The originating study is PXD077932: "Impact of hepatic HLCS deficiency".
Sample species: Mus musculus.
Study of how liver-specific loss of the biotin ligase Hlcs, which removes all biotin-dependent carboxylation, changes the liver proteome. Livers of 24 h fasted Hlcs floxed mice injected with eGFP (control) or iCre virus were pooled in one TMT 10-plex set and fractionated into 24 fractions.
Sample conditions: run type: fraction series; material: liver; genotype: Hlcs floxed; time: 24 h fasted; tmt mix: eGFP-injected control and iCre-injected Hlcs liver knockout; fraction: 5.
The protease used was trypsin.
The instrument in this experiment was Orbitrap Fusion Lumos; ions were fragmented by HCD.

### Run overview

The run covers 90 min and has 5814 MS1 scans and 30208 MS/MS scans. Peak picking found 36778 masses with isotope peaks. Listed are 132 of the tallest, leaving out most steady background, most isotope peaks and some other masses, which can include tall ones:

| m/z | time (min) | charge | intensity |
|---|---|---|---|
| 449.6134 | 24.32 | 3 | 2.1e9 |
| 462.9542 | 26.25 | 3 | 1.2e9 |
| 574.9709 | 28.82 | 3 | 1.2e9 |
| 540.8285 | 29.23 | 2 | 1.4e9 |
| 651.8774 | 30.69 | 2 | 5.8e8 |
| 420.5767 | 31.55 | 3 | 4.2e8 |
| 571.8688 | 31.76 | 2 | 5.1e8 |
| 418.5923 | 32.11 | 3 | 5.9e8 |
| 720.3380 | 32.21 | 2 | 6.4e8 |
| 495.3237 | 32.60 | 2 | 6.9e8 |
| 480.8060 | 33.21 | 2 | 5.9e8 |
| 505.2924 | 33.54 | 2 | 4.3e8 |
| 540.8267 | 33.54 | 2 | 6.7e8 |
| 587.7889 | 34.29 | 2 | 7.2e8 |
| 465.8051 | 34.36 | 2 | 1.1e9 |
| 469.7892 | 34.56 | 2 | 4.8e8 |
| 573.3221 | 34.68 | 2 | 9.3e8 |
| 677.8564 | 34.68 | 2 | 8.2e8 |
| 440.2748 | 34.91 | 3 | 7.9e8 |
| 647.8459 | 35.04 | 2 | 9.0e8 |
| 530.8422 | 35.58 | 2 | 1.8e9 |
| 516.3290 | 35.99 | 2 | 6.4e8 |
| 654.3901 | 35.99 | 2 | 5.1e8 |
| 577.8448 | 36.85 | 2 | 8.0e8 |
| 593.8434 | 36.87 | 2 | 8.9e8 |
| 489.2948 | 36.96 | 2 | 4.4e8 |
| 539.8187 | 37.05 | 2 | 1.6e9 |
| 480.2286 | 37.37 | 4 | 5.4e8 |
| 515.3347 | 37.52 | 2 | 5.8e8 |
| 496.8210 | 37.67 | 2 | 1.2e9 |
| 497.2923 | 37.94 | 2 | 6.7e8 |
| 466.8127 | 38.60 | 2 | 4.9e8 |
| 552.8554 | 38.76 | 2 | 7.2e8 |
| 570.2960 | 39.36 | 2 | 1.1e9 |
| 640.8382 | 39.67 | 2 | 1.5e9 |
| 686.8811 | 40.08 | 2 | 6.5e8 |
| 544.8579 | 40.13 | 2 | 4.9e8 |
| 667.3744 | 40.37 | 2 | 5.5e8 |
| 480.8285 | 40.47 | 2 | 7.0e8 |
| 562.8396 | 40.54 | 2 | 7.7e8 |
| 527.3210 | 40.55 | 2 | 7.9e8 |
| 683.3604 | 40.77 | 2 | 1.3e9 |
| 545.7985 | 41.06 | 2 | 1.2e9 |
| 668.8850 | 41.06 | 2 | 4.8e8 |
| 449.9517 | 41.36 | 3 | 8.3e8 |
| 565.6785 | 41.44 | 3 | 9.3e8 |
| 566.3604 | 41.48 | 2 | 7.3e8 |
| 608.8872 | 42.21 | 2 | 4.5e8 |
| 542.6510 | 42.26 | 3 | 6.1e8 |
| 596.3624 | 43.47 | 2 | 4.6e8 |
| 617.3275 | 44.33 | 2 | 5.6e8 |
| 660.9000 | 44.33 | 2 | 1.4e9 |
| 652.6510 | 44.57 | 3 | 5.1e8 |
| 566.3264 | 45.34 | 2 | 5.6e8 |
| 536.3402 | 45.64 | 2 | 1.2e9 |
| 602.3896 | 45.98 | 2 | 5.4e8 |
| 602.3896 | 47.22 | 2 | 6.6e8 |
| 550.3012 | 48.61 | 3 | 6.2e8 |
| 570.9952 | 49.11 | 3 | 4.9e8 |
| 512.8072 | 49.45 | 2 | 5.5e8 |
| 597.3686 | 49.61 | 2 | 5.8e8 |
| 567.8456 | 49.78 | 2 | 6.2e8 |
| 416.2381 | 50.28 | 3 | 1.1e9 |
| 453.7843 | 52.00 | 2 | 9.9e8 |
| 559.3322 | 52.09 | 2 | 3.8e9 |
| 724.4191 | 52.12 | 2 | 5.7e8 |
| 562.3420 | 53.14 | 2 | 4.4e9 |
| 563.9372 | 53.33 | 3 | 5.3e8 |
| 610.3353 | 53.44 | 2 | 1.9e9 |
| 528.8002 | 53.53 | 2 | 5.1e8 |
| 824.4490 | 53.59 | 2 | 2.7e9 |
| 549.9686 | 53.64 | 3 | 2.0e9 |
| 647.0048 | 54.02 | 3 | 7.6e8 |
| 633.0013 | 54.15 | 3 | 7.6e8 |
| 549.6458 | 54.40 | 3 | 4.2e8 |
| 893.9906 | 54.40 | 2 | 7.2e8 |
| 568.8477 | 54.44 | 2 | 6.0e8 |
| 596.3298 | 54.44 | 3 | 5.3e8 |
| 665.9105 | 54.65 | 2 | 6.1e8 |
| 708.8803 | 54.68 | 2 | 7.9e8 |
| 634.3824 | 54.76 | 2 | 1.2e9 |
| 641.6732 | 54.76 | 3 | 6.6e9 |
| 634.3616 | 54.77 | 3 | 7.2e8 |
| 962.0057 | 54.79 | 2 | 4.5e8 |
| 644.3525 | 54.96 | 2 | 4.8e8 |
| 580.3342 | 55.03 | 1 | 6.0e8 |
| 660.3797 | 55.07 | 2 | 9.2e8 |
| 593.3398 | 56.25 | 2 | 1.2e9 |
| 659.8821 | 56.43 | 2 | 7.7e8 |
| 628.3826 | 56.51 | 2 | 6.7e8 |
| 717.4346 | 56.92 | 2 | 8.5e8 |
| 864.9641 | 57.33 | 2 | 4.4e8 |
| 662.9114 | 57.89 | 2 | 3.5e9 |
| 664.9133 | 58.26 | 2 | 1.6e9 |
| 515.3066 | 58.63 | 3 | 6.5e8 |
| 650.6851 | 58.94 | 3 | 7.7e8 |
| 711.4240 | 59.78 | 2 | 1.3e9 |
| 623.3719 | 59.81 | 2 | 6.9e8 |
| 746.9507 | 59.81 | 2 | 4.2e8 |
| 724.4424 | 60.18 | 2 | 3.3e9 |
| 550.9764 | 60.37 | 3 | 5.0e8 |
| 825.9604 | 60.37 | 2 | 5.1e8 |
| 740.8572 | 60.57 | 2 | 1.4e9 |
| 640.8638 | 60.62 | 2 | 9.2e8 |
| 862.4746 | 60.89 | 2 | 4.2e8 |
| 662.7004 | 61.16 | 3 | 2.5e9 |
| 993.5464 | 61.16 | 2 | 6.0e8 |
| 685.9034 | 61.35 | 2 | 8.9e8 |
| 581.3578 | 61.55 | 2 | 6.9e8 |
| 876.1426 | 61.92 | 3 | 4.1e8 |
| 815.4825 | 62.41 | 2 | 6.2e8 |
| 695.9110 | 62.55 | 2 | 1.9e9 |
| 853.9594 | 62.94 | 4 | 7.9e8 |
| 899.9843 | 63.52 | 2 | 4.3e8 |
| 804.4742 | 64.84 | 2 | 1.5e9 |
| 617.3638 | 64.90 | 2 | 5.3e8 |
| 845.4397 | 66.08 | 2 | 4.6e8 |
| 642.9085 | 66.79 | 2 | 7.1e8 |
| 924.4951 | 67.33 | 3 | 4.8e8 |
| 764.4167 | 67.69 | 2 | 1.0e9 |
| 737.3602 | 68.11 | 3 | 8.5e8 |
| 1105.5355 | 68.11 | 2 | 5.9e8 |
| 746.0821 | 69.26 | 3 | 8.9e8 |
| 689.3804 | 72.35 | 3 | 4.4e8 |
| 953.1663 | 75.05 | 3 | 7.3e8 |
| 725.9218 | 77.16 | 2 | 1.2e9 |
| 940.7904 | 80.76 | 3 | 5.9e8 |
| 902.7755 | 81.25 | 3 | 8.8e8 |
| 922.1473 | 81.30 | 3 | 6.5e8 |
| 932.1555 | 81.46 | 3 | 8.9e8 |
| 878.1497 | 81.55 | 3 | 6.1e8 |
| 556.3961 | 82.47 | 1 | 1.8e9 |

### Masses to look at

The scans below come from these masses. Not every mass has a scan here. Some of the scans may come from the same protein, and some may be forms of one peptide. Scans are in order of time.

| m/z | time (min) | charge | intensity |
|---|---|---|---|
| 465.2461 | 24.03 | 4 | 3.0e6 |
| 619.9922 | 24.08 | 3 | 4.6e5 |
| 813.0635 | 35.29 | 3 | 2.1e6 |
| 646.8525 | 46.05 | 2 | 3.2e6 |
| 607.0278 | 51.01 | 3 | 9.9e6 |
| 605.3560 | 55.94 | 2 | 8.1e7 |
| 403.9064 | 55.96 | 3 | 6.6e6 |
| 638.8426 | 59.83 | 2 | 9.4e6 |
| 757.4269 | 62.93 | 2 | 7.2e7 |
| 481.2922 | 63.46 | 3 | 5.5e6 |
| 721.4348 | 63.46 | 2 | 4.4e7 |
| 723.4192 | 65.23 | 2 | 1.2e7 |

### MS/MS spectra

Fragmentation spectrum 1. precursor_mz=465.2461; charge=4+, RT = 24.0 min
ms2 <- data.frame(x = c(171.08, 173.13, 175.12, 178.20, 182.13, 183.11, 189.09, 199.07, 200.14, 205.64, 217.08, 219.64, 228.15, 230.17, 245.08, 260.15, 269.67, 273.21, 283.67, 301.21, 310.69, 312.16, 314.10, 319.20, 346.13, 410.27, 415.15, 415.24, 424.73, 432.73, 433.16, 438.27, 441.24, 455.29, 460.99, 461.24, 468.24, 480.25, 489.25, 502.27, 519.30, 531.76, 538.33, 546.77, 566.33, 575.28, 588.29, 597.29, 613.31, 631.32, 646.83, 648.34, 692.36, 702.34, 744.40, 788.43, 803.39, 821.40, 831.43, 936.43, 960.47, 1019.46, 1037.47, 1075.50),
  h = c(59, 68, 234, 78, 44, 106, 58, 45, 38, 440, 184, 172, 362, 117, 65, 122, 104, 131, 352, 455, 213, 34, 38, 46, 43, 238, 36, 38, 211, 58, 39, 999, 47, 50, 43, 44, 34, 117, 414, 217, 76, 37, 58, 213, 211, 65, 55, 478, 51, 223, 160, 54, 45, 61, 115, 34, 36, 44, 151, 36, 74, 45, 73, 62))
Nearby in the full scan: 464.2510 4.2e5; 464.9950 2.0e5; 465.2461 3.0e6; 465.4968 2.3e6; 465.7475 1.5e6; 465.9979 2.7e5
Fragment annotation:
y1 +R: 175.12
y4 +STR: 519.30
y4(2+): 260.15
y5 +E: 648.34
y7(2+) +SL: 424.73
y8(2+) +E: 489.25
y9(2+) +D: 546.77
y10(2+) +T: 597.29
y11(2+) +V: 646.83
b1 +[TMT6plex]-A: 301.21
b2 +H: 438.27
b2(2+): 219.64
b3 +Q: 566.33
b3(2+): 283.67
b6(2+) +VTD: 441.24
y3-NH3: 415.24
y4-NH3: 502.27
y5-NH3: 631.32
y6-NH3: 744.40
y7-NH3: 831.43
y8-NH3: 960.47
y8-H2O(2+): 480.25
y9-NH3: 1075.50
y10-H2O(2+): 588.29
y12-NH3(2+): 702.34
b6-NH3(2+): 432.73
a1: 273.21
a2: 410.27
a3: 538.33
p-NH3(4+): 460.99
int ST-H2O: 171.08
int ST: 189.09
int TD-H2O: 199.07
int TD: 217.08
int DE: 245.08
int TDE: 346.13
int TDES: 433.16
whole tag: 230.17
p-NH3(4+) M+1: 461.24
Matches:
1) [TMT6plex]-AHQVTDESLESTRR (0.99)

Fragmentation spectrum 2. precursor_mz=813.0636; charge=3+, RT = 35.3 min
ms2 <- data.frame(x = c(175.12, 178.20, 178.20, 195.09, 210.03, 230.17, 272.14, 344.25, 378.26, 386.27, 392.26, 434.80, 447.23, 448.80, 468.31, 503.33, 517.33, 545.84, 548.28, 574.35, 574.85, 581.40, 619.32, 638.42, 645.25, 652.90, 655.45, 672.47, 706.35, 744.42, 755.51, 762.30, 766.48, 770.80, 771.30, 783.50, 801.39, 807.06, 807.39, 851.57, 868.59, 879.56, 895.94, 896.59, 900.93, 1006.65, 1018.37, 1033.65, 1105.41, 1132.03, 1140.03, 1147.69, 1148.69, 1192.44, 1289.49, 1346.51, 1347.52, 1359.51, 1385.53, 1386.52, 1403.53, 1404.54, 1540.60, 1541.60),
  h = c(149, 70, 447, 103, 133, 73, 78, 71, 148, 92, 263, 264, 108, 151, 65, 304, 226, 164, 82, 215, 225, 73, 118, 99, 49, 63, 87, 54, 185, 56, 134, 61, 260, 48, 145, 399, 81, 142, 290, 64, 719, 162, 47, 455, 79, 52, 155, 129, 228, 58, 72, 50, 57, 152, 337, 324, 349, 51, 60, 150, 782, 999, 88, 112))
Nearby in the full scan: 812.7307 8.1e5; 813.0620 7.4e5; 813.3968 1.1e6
Fragment annotation: none
Matches: no confident match

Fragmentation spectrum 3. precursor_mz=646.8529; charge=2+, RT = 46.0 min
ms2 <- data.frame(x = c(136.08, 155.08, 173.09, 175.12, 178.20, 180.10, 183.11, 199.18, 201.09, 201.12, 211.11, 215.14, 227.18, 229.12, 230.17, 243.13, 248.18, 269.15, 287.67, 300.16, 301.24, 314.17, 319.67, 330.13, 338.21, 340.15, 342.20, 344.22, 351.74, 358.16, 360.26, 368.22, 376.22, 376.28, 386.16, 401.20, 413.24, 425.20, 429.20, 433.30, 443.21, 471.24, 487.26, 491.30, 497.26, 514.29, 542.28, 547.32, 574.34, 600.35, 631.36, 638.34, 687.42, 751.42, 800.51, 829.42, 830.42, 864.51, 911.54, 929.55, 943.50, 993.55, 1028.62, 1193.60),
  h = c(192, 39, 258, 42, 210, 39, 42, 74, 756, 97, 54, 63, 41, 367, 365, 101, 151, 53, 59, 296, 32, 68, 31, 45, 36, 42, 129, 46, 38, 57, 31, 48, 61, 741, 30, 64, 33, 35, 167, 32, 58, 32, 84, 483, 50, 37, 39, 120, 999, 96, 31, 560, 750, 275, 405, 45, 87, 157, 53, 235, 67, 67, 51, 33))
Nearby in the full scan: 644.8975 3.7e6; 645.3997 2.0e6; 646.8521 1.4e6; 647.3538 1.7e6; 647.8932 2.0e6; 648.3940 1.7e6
Fragment annotation:
y1 +K[TMT6plex]: 376.28
y2 +D: 491.30
y3 +M[Oxidation]: 638.34
y4 +I: 751.42
y4(2+): 376.22
y5 +L: 864.51
y6 +E: 993.55
b2 +AE: 201.09
b3 +V: 300.16
b4 +E: 429.20
b5 +L: 542.28
y3-CH4SO: 574.34
y4-CH4SO: 687.42
y4-CH4SO(2+): 344.22
y5-CH4SO: 800.51
y6-CH4SO: 929.55
y7-CH4SO: 1028.62
a2: 173.09
a4: 401.20
a5: 514.29
int EVE-H2O: 340.15
int VEL: 342.20
int EVE: 358.16
int EVEL: 471.24
whole tag: 230.17
Matches:
1) AEVELIM[Oxidation]DK[TMT6plex] (0.99)

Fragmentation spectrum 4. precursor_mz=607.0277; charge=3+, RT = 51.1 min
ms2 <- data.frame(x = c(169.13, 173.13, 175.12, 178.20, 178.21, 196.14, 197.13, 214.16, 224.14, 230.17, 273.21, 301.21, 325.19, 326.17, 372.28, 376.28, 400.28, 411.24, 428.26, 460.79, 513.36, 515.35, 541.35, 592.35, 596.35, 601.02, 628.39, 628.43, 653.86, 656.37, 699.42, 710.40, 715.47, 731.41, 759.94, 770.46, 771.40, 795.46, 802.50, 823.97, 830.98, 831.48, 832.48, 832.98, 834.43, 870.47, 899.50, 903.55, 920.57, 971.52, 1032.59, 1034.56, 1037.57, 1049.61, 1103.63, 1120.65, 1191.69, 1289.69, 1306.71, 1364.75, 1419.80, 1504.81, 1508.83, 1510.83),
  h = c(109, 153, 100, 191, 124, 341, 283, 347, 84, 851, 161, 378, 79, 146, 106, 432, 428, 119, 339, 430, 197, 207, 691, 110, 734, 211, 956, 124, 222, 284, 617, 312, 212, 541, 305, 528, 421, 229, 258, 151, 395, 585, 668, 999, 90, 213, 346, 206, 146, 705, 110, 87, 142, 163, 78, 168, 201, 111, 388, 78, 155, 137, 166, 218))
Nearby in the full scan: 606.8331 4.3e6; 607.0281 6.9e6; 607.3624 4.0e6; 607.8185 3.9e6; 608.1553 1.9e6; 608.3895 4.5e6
Fragment annotation:
y1 +K[TMT6plex]: 376.28
y6: 920.57
y6(2+): 460.79
y7 +E: 1049.61
y8 +A: 1120.65
y9 +A: 1191.69
y9(2+): 596.35
y10 +D: 1306.71
y10(2+): 653.86
y11 +I: 1419.80
y11(2+): 710.40
y12(2+) +V: 759.94
b1 +[TMT6plex]-A: 301.21
b2 +V: 400.28
b3 +I: 513.36
b4 +D: 628.39
b5 +A: 699.42
b6 +A: 770.46
b7 +E: 899.50
y2-NH3: 515.35
y3-NH3: 628.43
y4-NH3: 715.47
y5-NH3: 802.50
y6-NH3: 903.55
y7-NH3: 1032.59
y8-NH3: 1103.63
y10-NH3: 1289.69
a1: 273.21
a2: 372.28
p-H2O(3+): 601.02
whole tag: 230.17
Matches:
1) [TMT6plex]-AVIDAAETSSLRK[TMT6plex] (0.99)

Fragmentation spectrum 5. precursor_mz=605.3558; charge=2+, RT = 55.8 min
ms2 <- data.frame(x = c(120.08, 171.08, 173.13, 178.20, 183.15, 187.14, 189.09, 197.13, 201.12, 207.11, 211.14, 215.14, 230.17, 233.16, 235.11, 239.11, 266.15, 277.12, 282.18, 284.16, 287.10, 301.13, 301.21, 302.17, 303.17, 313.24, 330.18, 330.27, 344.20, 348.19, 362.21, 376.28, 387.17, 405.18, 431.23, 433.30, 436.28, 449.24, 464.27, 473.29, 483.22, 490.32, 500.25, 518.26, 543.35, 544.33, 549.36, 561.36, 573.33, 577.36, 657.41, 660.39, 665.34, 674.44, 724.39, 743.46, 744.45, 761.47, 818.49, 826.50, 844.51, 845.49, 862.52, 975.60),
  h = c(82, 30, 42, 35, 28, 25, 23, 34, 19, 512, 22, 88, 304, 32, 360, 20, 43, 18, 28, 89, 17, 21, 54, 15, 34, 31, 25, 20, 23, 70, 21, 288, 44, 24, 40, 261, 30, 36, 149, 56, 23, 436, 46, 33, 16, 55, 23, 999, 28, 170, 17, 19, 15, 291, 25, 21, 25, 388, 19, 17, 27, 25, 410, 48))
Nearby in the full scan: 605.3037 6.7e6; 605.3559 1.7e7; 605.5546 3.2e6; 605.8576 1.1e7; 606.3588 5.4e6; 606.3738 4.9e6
Fragment annotation:
y1 +K[TMT6plex]: 376.28
y2 +N: 490.32
y3 +A: 561.36
y4 +I: 674.44
y5 +S: 761.47
y6 +T: 862.52
y7 +I: 975.60
b2 +SF: 235.11
b3 +I: 348.19
b4 +T: 449.24
y2-NH3: 473.29
y3-H2O: 543.35
y3-NH3: 544.33
y4-NH3: 657.41
y5-H2O: 743.46
y5-NH3: 744.45
y6-H2O: 844.51
y6-NH3: 845.49
b3-H2O: 330.18
b4-H2O: 431.23
b5-H2O: 518.26
a2: 207.11
int TS-H2O: 171.08
int SI-CO: 173.13
int IT-CO: 187.14
int TS: 189.09
int IT-H2O: 197.13
int SI: 201.12
int IT: 215.14
int ITS-H2O: 284.16
int ITS: 302.17
int FIT-H2O: 344.20
int FIT: 362.21
imm F: 120.08
whole tag: 230.17
Matches:
1) SFITSIANK[TMT6plex] (0.99)

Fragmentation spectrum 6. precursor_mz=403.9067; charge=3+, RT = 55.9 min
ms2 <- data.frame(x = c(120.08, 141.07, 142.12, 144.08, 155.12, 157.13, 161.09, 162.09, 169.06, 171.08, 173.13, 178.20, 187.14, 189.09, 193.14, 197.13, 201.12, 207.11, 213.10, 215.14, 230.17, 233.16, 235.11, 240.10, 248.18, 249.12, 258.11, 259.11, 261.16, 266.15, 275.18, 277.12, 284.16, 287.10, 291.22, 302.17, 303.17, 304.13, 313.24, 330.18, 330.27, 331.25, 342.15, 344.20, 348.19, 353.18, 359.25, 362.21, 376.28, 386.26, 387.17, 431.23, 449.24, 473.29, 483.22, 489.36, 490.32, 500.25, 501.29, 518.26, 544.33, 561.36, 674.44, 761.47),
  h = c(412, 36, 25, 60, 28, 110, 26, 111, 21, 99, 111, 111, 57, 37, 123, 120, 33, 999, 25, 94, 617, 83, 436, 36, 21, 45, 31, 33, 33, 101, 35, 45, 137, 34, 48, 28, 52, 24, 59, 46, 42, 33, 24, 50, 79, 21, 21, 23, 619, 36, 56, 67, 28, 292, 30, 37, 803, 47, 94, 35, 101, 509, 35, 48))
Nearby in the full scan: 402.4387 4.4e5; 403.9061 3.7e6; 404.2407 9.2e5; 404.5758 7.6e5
The same neutral mass as scan 5, in a different charge state and at about the same time. Shared peaks include that scan's b2, b3, b4, y1, y2, y3, y4 and y5.
Fragment annotation:
y1 +K[TMT6plex]: 376.28
y2 +N: 490.32
y3 +A: 561.36
y4 +I: 674.44
y5 +S: 761.47
b2 +SF: 235.11
b3 +I: 348.19
b4 +T: 449.24
y1-NH3: 359.25
y2-NH3: 473.29
y3-NH3: 544.33
b3-H2O: 330.18
b4-H2O: 431.23
b5-H2O: 518.26
a2: 207.11
int TS-CO: 161.09
int TS-H2O: 171.08
int SI-CO: 173.13
int IT-CO: 187.14
int TS: 189.09
int IT-H2O: 197.13
int SI: 201.12
int IT: 215.14
int FI-CO: 233.16
int FI: 261.16
int ITS-H2O: 284.16
int ITS: 302.17
int FIT-H2O: 344.20
int FIT: 362.21
imm F: 120.08
whole tag: 230.17
Matches:
1) SFITSIANK[TMT6plex] (0.99)

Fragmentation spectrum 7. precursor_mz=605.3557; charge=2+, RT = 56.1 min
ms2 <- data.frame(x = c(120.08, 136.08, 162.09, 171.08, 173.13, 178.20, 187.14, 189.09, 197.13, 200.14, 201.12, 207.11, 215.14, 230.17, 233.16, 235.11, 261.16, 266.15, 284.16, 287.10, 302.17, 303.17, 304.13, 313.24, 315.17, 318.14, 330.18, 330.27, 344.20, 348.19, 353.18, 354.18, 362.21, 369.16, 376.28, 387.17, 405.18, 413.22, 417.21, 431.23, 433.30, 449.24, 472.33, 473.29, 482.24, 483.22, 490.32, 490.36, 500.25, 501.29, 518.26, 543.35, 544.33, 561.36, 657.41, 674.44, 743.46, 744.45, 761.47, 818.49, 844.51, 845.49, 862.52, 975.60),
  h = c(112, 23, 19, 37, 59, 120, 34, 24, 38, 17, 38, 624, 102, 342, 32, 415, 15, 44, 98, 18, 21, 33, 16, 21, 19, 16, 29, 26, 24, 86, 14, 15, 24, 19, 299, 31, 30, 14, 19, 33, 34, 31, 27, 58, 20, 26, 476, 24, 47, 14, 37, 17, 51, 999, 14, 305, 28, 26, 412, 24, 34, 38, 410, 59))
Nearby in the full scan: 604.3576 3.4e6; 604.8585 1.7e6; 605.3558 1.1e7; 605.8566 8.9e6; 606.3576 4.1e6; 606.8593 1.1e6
Same precursor as scan 5 and at about the same time. Recurring here: that scan's b4, y1, y2, y3, y4, y5, y6 and y7.
Fragment annotation:
y1 +K[TMT6plex]: 376.28
y2 +N: 490.32
y3 +A: 561.36
y4 +I: 674.44
y5 +S: 761.47
y6 +T: 862.52
y7 +I: 975.60
b2 +SF: 235.11
b3 +I: 348.19
b4 +T: 449.24
y2-NH3: 473.29
y3-H2O: 543.35
y3-NH3: 544.33
y4-NH3: 657.41
y5-H2O: 743.46
y5-NH3: 744.45
y6-H2O: 844.51
y6-NH3: 845.49
b3-H2O: 330.18
b4-H2O: 431.23
b5-H2O: 518.26
a2: 207.11
int TS-H2O: 171.08
int SI-CO: 173.13
int IT-CO: 187.14
int TS: 189.09
int IT-H2O: 197.13
int SI: 201.12
int IT: 215.14
int FI-CO: 233.16
int FI: 261.16
int ITS-H2O: 284.16
int ITS: 302.17
int FIT-H2O: 344.20
int FIT: 362.21
imm F: 120.08
whole tag: 230.17
Matches:
1) SFITSIANK[TMT6plex] (0.99)

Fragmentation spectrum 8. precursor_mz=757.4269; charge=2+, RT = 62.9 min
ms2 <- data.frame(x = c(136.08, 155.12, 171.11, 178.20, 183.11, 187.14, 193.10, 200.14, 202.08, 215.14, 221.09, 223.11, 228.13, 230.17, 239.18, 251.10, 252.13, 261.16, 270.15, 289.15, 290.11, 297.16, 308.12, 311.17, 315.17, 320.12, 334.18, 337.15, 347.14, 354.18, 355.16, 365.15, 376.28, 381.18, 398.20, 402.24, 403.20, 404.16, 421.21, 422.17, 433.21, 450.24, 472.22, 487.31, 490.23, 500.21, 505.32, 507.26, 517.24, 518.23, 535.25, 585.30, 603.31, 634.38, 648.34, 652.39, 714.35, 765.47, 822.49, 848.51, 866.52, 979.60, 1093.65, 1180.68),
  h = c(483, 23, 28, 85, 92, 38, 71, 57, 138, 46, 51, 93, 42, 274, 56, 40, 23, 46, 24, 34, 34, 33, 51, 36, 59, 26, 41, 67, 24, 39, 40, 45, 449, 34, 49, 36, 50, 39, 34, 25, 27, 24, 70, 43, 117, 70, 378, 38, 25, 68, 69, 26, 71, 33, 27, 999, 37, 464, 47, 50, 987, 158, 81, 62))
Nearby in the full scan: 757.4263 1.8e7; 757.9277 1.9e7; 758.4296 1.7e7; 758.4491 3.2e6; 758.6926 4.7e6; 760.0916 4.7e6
Fragment annotation:
y1 +K[TMT6plex]: 376.28
y2 +E: 505.32
y3 +F: 652.39
y4 +I: 765.47
y5 +T: 866.52
y6 +I: 979.60
y7 +N: 1093.65
y8 +S: 1180.68
b2 +LG: 171.11
b3 +Y: 334.18
b4 +S: 421.21
b5 +N: 535.25
b6 +I: 648.34
y2-H2O: 487.31
y3-H2O: 634.38
y5-H2O: 848.51
b4-H2O: 403.20
b5-H2O: 517.24
b5-NH3: 518.23
a5: 507.26
int IT-CO: 187.14
int GY-CO: 193.10
int NI-CO: 200.14
int SN: 202.08
int IT: 215.14
int GY: 221.09
int YS-CO: 223.11
int NI: 228.13
int YS: 251.10
int IF: 261.16
int GYS-H2O: 290.11
int SNI-H2O: 297.16
int GYS: 308.12
int SNI: 315.17
int YSN-H2O: 347.14
int YSN: 365.15
int GYSN: 422.17
imm Y: 136.08
whole tag: 230.17
Matches:
1) LGYSNITIFEK[TMT6plex] (0.99)

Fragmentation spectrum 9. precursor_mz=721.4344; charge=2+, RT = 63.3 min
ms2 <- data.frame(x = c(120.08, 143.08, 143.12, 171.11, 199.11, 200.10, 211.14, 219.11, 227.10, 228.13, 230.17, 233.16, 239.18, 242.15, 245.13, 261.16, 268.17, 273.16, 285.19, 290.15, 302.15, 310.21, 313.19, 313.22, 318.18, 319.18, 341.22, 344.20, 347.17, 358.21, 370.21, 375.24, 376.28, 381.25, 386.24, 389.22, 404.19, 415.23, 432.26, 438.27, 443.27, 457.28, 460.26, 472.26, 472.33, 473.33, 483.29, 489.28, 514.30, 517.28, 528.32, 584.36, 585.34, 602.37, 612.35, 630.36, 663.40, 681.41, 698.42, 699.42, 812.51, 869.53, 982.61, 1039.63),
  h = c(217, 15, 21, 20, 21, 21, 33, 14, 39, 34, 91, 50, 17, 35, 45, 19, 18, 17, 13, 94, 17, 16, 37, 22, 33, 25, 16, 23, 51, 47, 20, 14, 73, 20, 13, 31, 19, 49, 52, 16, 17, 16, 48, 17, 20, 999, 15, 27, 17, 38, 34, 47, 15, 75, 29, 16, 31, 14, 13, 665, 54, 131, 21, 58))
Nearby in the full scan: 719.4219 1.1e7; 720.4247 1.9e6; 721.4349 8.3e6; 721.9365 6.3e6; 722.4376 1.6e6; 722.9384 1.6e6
Fragment annotation:
y1 +K[TMT6plex]: 376.28
y2 +P: 473.33
y3 +E: 602.37
y4 +P: 699.42
y5 +L: 812.51
y6 +G: 869.53
y7 +I: 982.61
y8 +G: 1039.63
b2 +AA: 143.08
b3 +F: 290.15
b5 +IG: 460.26
b7 +IG: 630.36
y3-H2O: 584.36
y3-NH3: 585.34
y4-H2O: 681.41
y7-NH3(2+): 483.29
b7-H2O: 612.35
a5: 432.26
int IG-CO: 143.12
int IG: 171.11
int PE-CO: 199.11
int LP: 211.14
int AF: 219.11
int PE: 227.10
int GIG: 228.13
int FI-CO: 233.16
int FI: 261.16
int GLP: 268.17
int FIG: 318.18
int IGIG: 341.22
int IGLP: 381.25
int AFIG: 389.22
imm F: 120.08
whole tag: 230.17
Matches:
1) AAFIGIGLPEPK[TMT6plex] (0.99)

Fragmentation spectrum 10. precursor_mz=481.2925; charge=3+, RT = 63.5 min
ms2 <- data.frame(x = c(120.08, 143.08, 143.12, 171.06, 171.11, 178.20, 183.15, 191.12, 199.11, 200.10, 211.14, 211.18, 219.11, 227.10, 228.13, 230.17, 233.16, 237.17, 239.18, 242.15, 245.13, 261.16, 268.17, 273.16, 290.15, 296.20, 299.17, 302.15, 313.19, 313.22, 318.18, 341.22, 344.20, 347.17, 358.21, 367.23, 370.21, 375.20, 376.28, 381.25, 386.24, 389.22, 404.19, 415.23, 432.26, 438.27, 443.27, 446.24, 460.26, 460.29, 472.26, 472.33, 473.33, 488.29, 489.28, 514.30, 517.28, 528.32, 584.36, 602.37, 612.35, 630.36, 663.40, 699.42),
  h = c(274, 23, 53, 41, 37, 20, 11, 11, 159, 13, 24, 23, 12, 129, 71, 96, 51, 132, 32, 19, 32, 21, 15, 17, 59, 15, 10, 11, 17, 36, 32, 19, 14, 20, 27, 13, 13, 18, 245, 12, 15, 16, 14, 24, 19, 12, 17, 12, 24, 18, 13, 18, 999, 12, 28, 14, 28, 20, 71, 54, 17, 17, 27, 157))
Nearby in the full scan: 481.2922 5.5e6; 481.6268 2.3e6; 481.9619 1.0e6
Same neutral mass as scan 9, in a different charge state and at about the same time. Recurring here: that scan's b2, b3, b5, b7, y1, y2, y3 and y4.
Fragment annotation:
y1 +K[TMT6plex]: 376.28
y2 +P: 473.33
y2(2+): 237.17
y3 +E: 602.37
y4 +P: 699.42
b2 +AA: 143.08
b3 +F: 290.15
b5 +IG: 460.26
b7 +IG: 630.36
y3-H2O: 584.36
b7-H2O: 612.35
a5: 432.26
int IG-CO: 143.12
int IG: 171.11
int LP-CO: 183.15
int AF-CO: 191.12
int PE-CO: 199.11
int LP: 211.14
int AF: 219.11
int PE: 227.10
int GIG: 228.13
int FI-CO: 233.16
int FI: 261.16
int GLP: 268.17
int FIG: 318.18
int IGIG: 341.22
int IGLP: 381.25
int AFIG: 389.22
imm F: 120.08
whole tag: 230.17
Matches:
1) AAFIGIGLPEPK[TMT6plex] (0.99)

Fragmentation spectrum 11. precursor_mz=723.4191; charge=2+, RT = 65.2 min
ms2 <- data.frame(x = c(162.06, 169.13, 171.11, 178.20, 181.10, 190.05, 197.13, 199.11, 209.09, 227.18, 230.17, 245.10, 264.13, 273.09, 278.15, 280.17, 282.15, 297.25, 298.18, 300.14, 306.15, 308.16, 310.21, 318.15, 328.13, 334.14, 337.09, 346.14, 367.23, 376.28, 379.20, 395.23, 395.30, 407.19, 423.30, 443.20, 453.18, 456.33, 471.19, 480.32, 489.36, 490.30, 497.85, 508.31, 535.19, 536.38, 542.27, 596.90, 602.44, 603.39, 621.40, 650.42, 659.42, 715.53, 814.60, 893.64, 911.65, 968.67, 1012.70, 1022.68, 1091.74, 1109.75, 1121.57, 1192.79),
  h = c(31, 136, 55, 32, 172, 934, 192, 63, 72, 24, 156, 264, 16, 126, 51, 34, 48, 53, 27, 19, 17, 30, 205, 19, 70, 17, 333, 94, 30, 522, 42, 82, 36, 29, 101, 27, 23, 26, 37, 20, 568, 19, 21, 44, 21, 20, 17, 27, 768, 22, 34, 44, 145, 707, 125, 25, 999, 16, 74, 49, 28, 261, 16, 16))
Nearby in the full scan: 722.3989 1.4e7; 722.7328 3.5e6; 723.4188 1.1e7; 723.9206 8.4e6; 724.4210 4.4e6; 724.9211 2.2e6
Fragment annotation:
y1 +K[TMT6plex]: 376.28
y2 +L: 489.36
y3 +L: 602.44
y4 +I: 715.53
y5 +V: 814.60
y6 +P: 911.65
y6(2+): 456.33
y7 +T: 1012.70
y8 +P: 1109.75
b1 +[Acetyl]-M[Oxidation]: 190.05
b2 +M[Oxidation]: 337.09
b4 +PT: 535.19
y7-H2O(2+): 497.85
y8-H2O: 1091.74
y9-CH4SO: 1192.79
b2-CH4SO: 273.09
b4-CH4SO: 471.19
a1: 162.06
int PV-CO: 169.13
int PT-CO: 171.11
int PT-H2O: 181.10
int PV: 197.13
int PT: 199.11
int IL: 227.18
int M[Oxidation]P: 245.10
int TPV-H2O: 280.17
int TPV: 298.18
int PVI: 310.21
int M[Oxidation]PT-H2O: 328.13
int M[Oxidation]PT: 346.14
int PTPV: 395.23
int PVIL: 423.30
int M[Oxidation]PTP: 443.20
int PTPVI: 508.31
int PVILL: 536.38
int PTPVIL: 621.40
whole tag: 230.17
Matches:
1) [Acetyl]-M[Oxidation]M[Oxidation]PTPVILLK[TMT6plex] (0.99)

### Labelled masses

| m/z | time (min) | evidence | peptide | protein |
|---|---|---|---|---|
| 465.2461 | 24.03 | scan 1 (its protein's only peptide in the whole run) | [TMT6plex]-AHQVTDESLESTRR | Snap23 (rests on one peptide) |
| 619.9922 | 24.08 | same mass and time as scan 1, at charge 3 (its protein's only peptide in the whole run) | [TMT6plex]-AHQVTDESLESTRR | Snap23 (rests on one peptide) |
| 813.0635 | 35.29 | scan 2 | unassigned | - |
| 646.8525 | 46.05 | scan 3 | AEVELIM[Oxidation]DK[TMT6plex] | Trim25 |
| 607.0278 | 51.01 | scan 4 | [TMT6plex]-AVIDAAETSSLRK[TMT6plex] | Trim25 |
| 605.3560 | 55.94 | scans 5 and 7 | SFITSIANK[TMT6plex] | Dpyd |
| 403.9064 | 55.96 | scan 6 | SFITSIANK[TMT6plex] | Dpyd |
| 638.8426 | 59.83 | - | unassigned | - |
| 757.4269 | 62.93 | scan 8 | LGYSNITIFEK[TMT6plex] | Dpyd |
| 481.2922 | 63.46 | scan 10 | AAFIGIGLPEPK[TMT6plex] | Dpyd |
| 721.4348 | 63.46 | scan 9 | AAFIGIGLPEPK[TMT6plex] | Dpyd |
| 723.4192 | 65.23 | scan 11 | [Acetyl]-M[Oxidation]M[Oxidation]PTPVILLK[TMT6plex] | Cct7 |

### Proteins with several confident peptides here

- Scans 3 and 4: 2 peptides of E3 ubiquitin/ISG15 ligase TRIM25 (Trim25, Q61510). These scans cover residues 249-261 and 292-300 of its 634 residues.
- Scans 5, 6, 7, 8, 9 and 10: 3 peptides of Dihydropyrimidine dehydrogenase [NADP(+)] (Dpyd, Q8CHR6). These scans cover residues 99-107, 209-219 and 278-289 of its 1025 residues.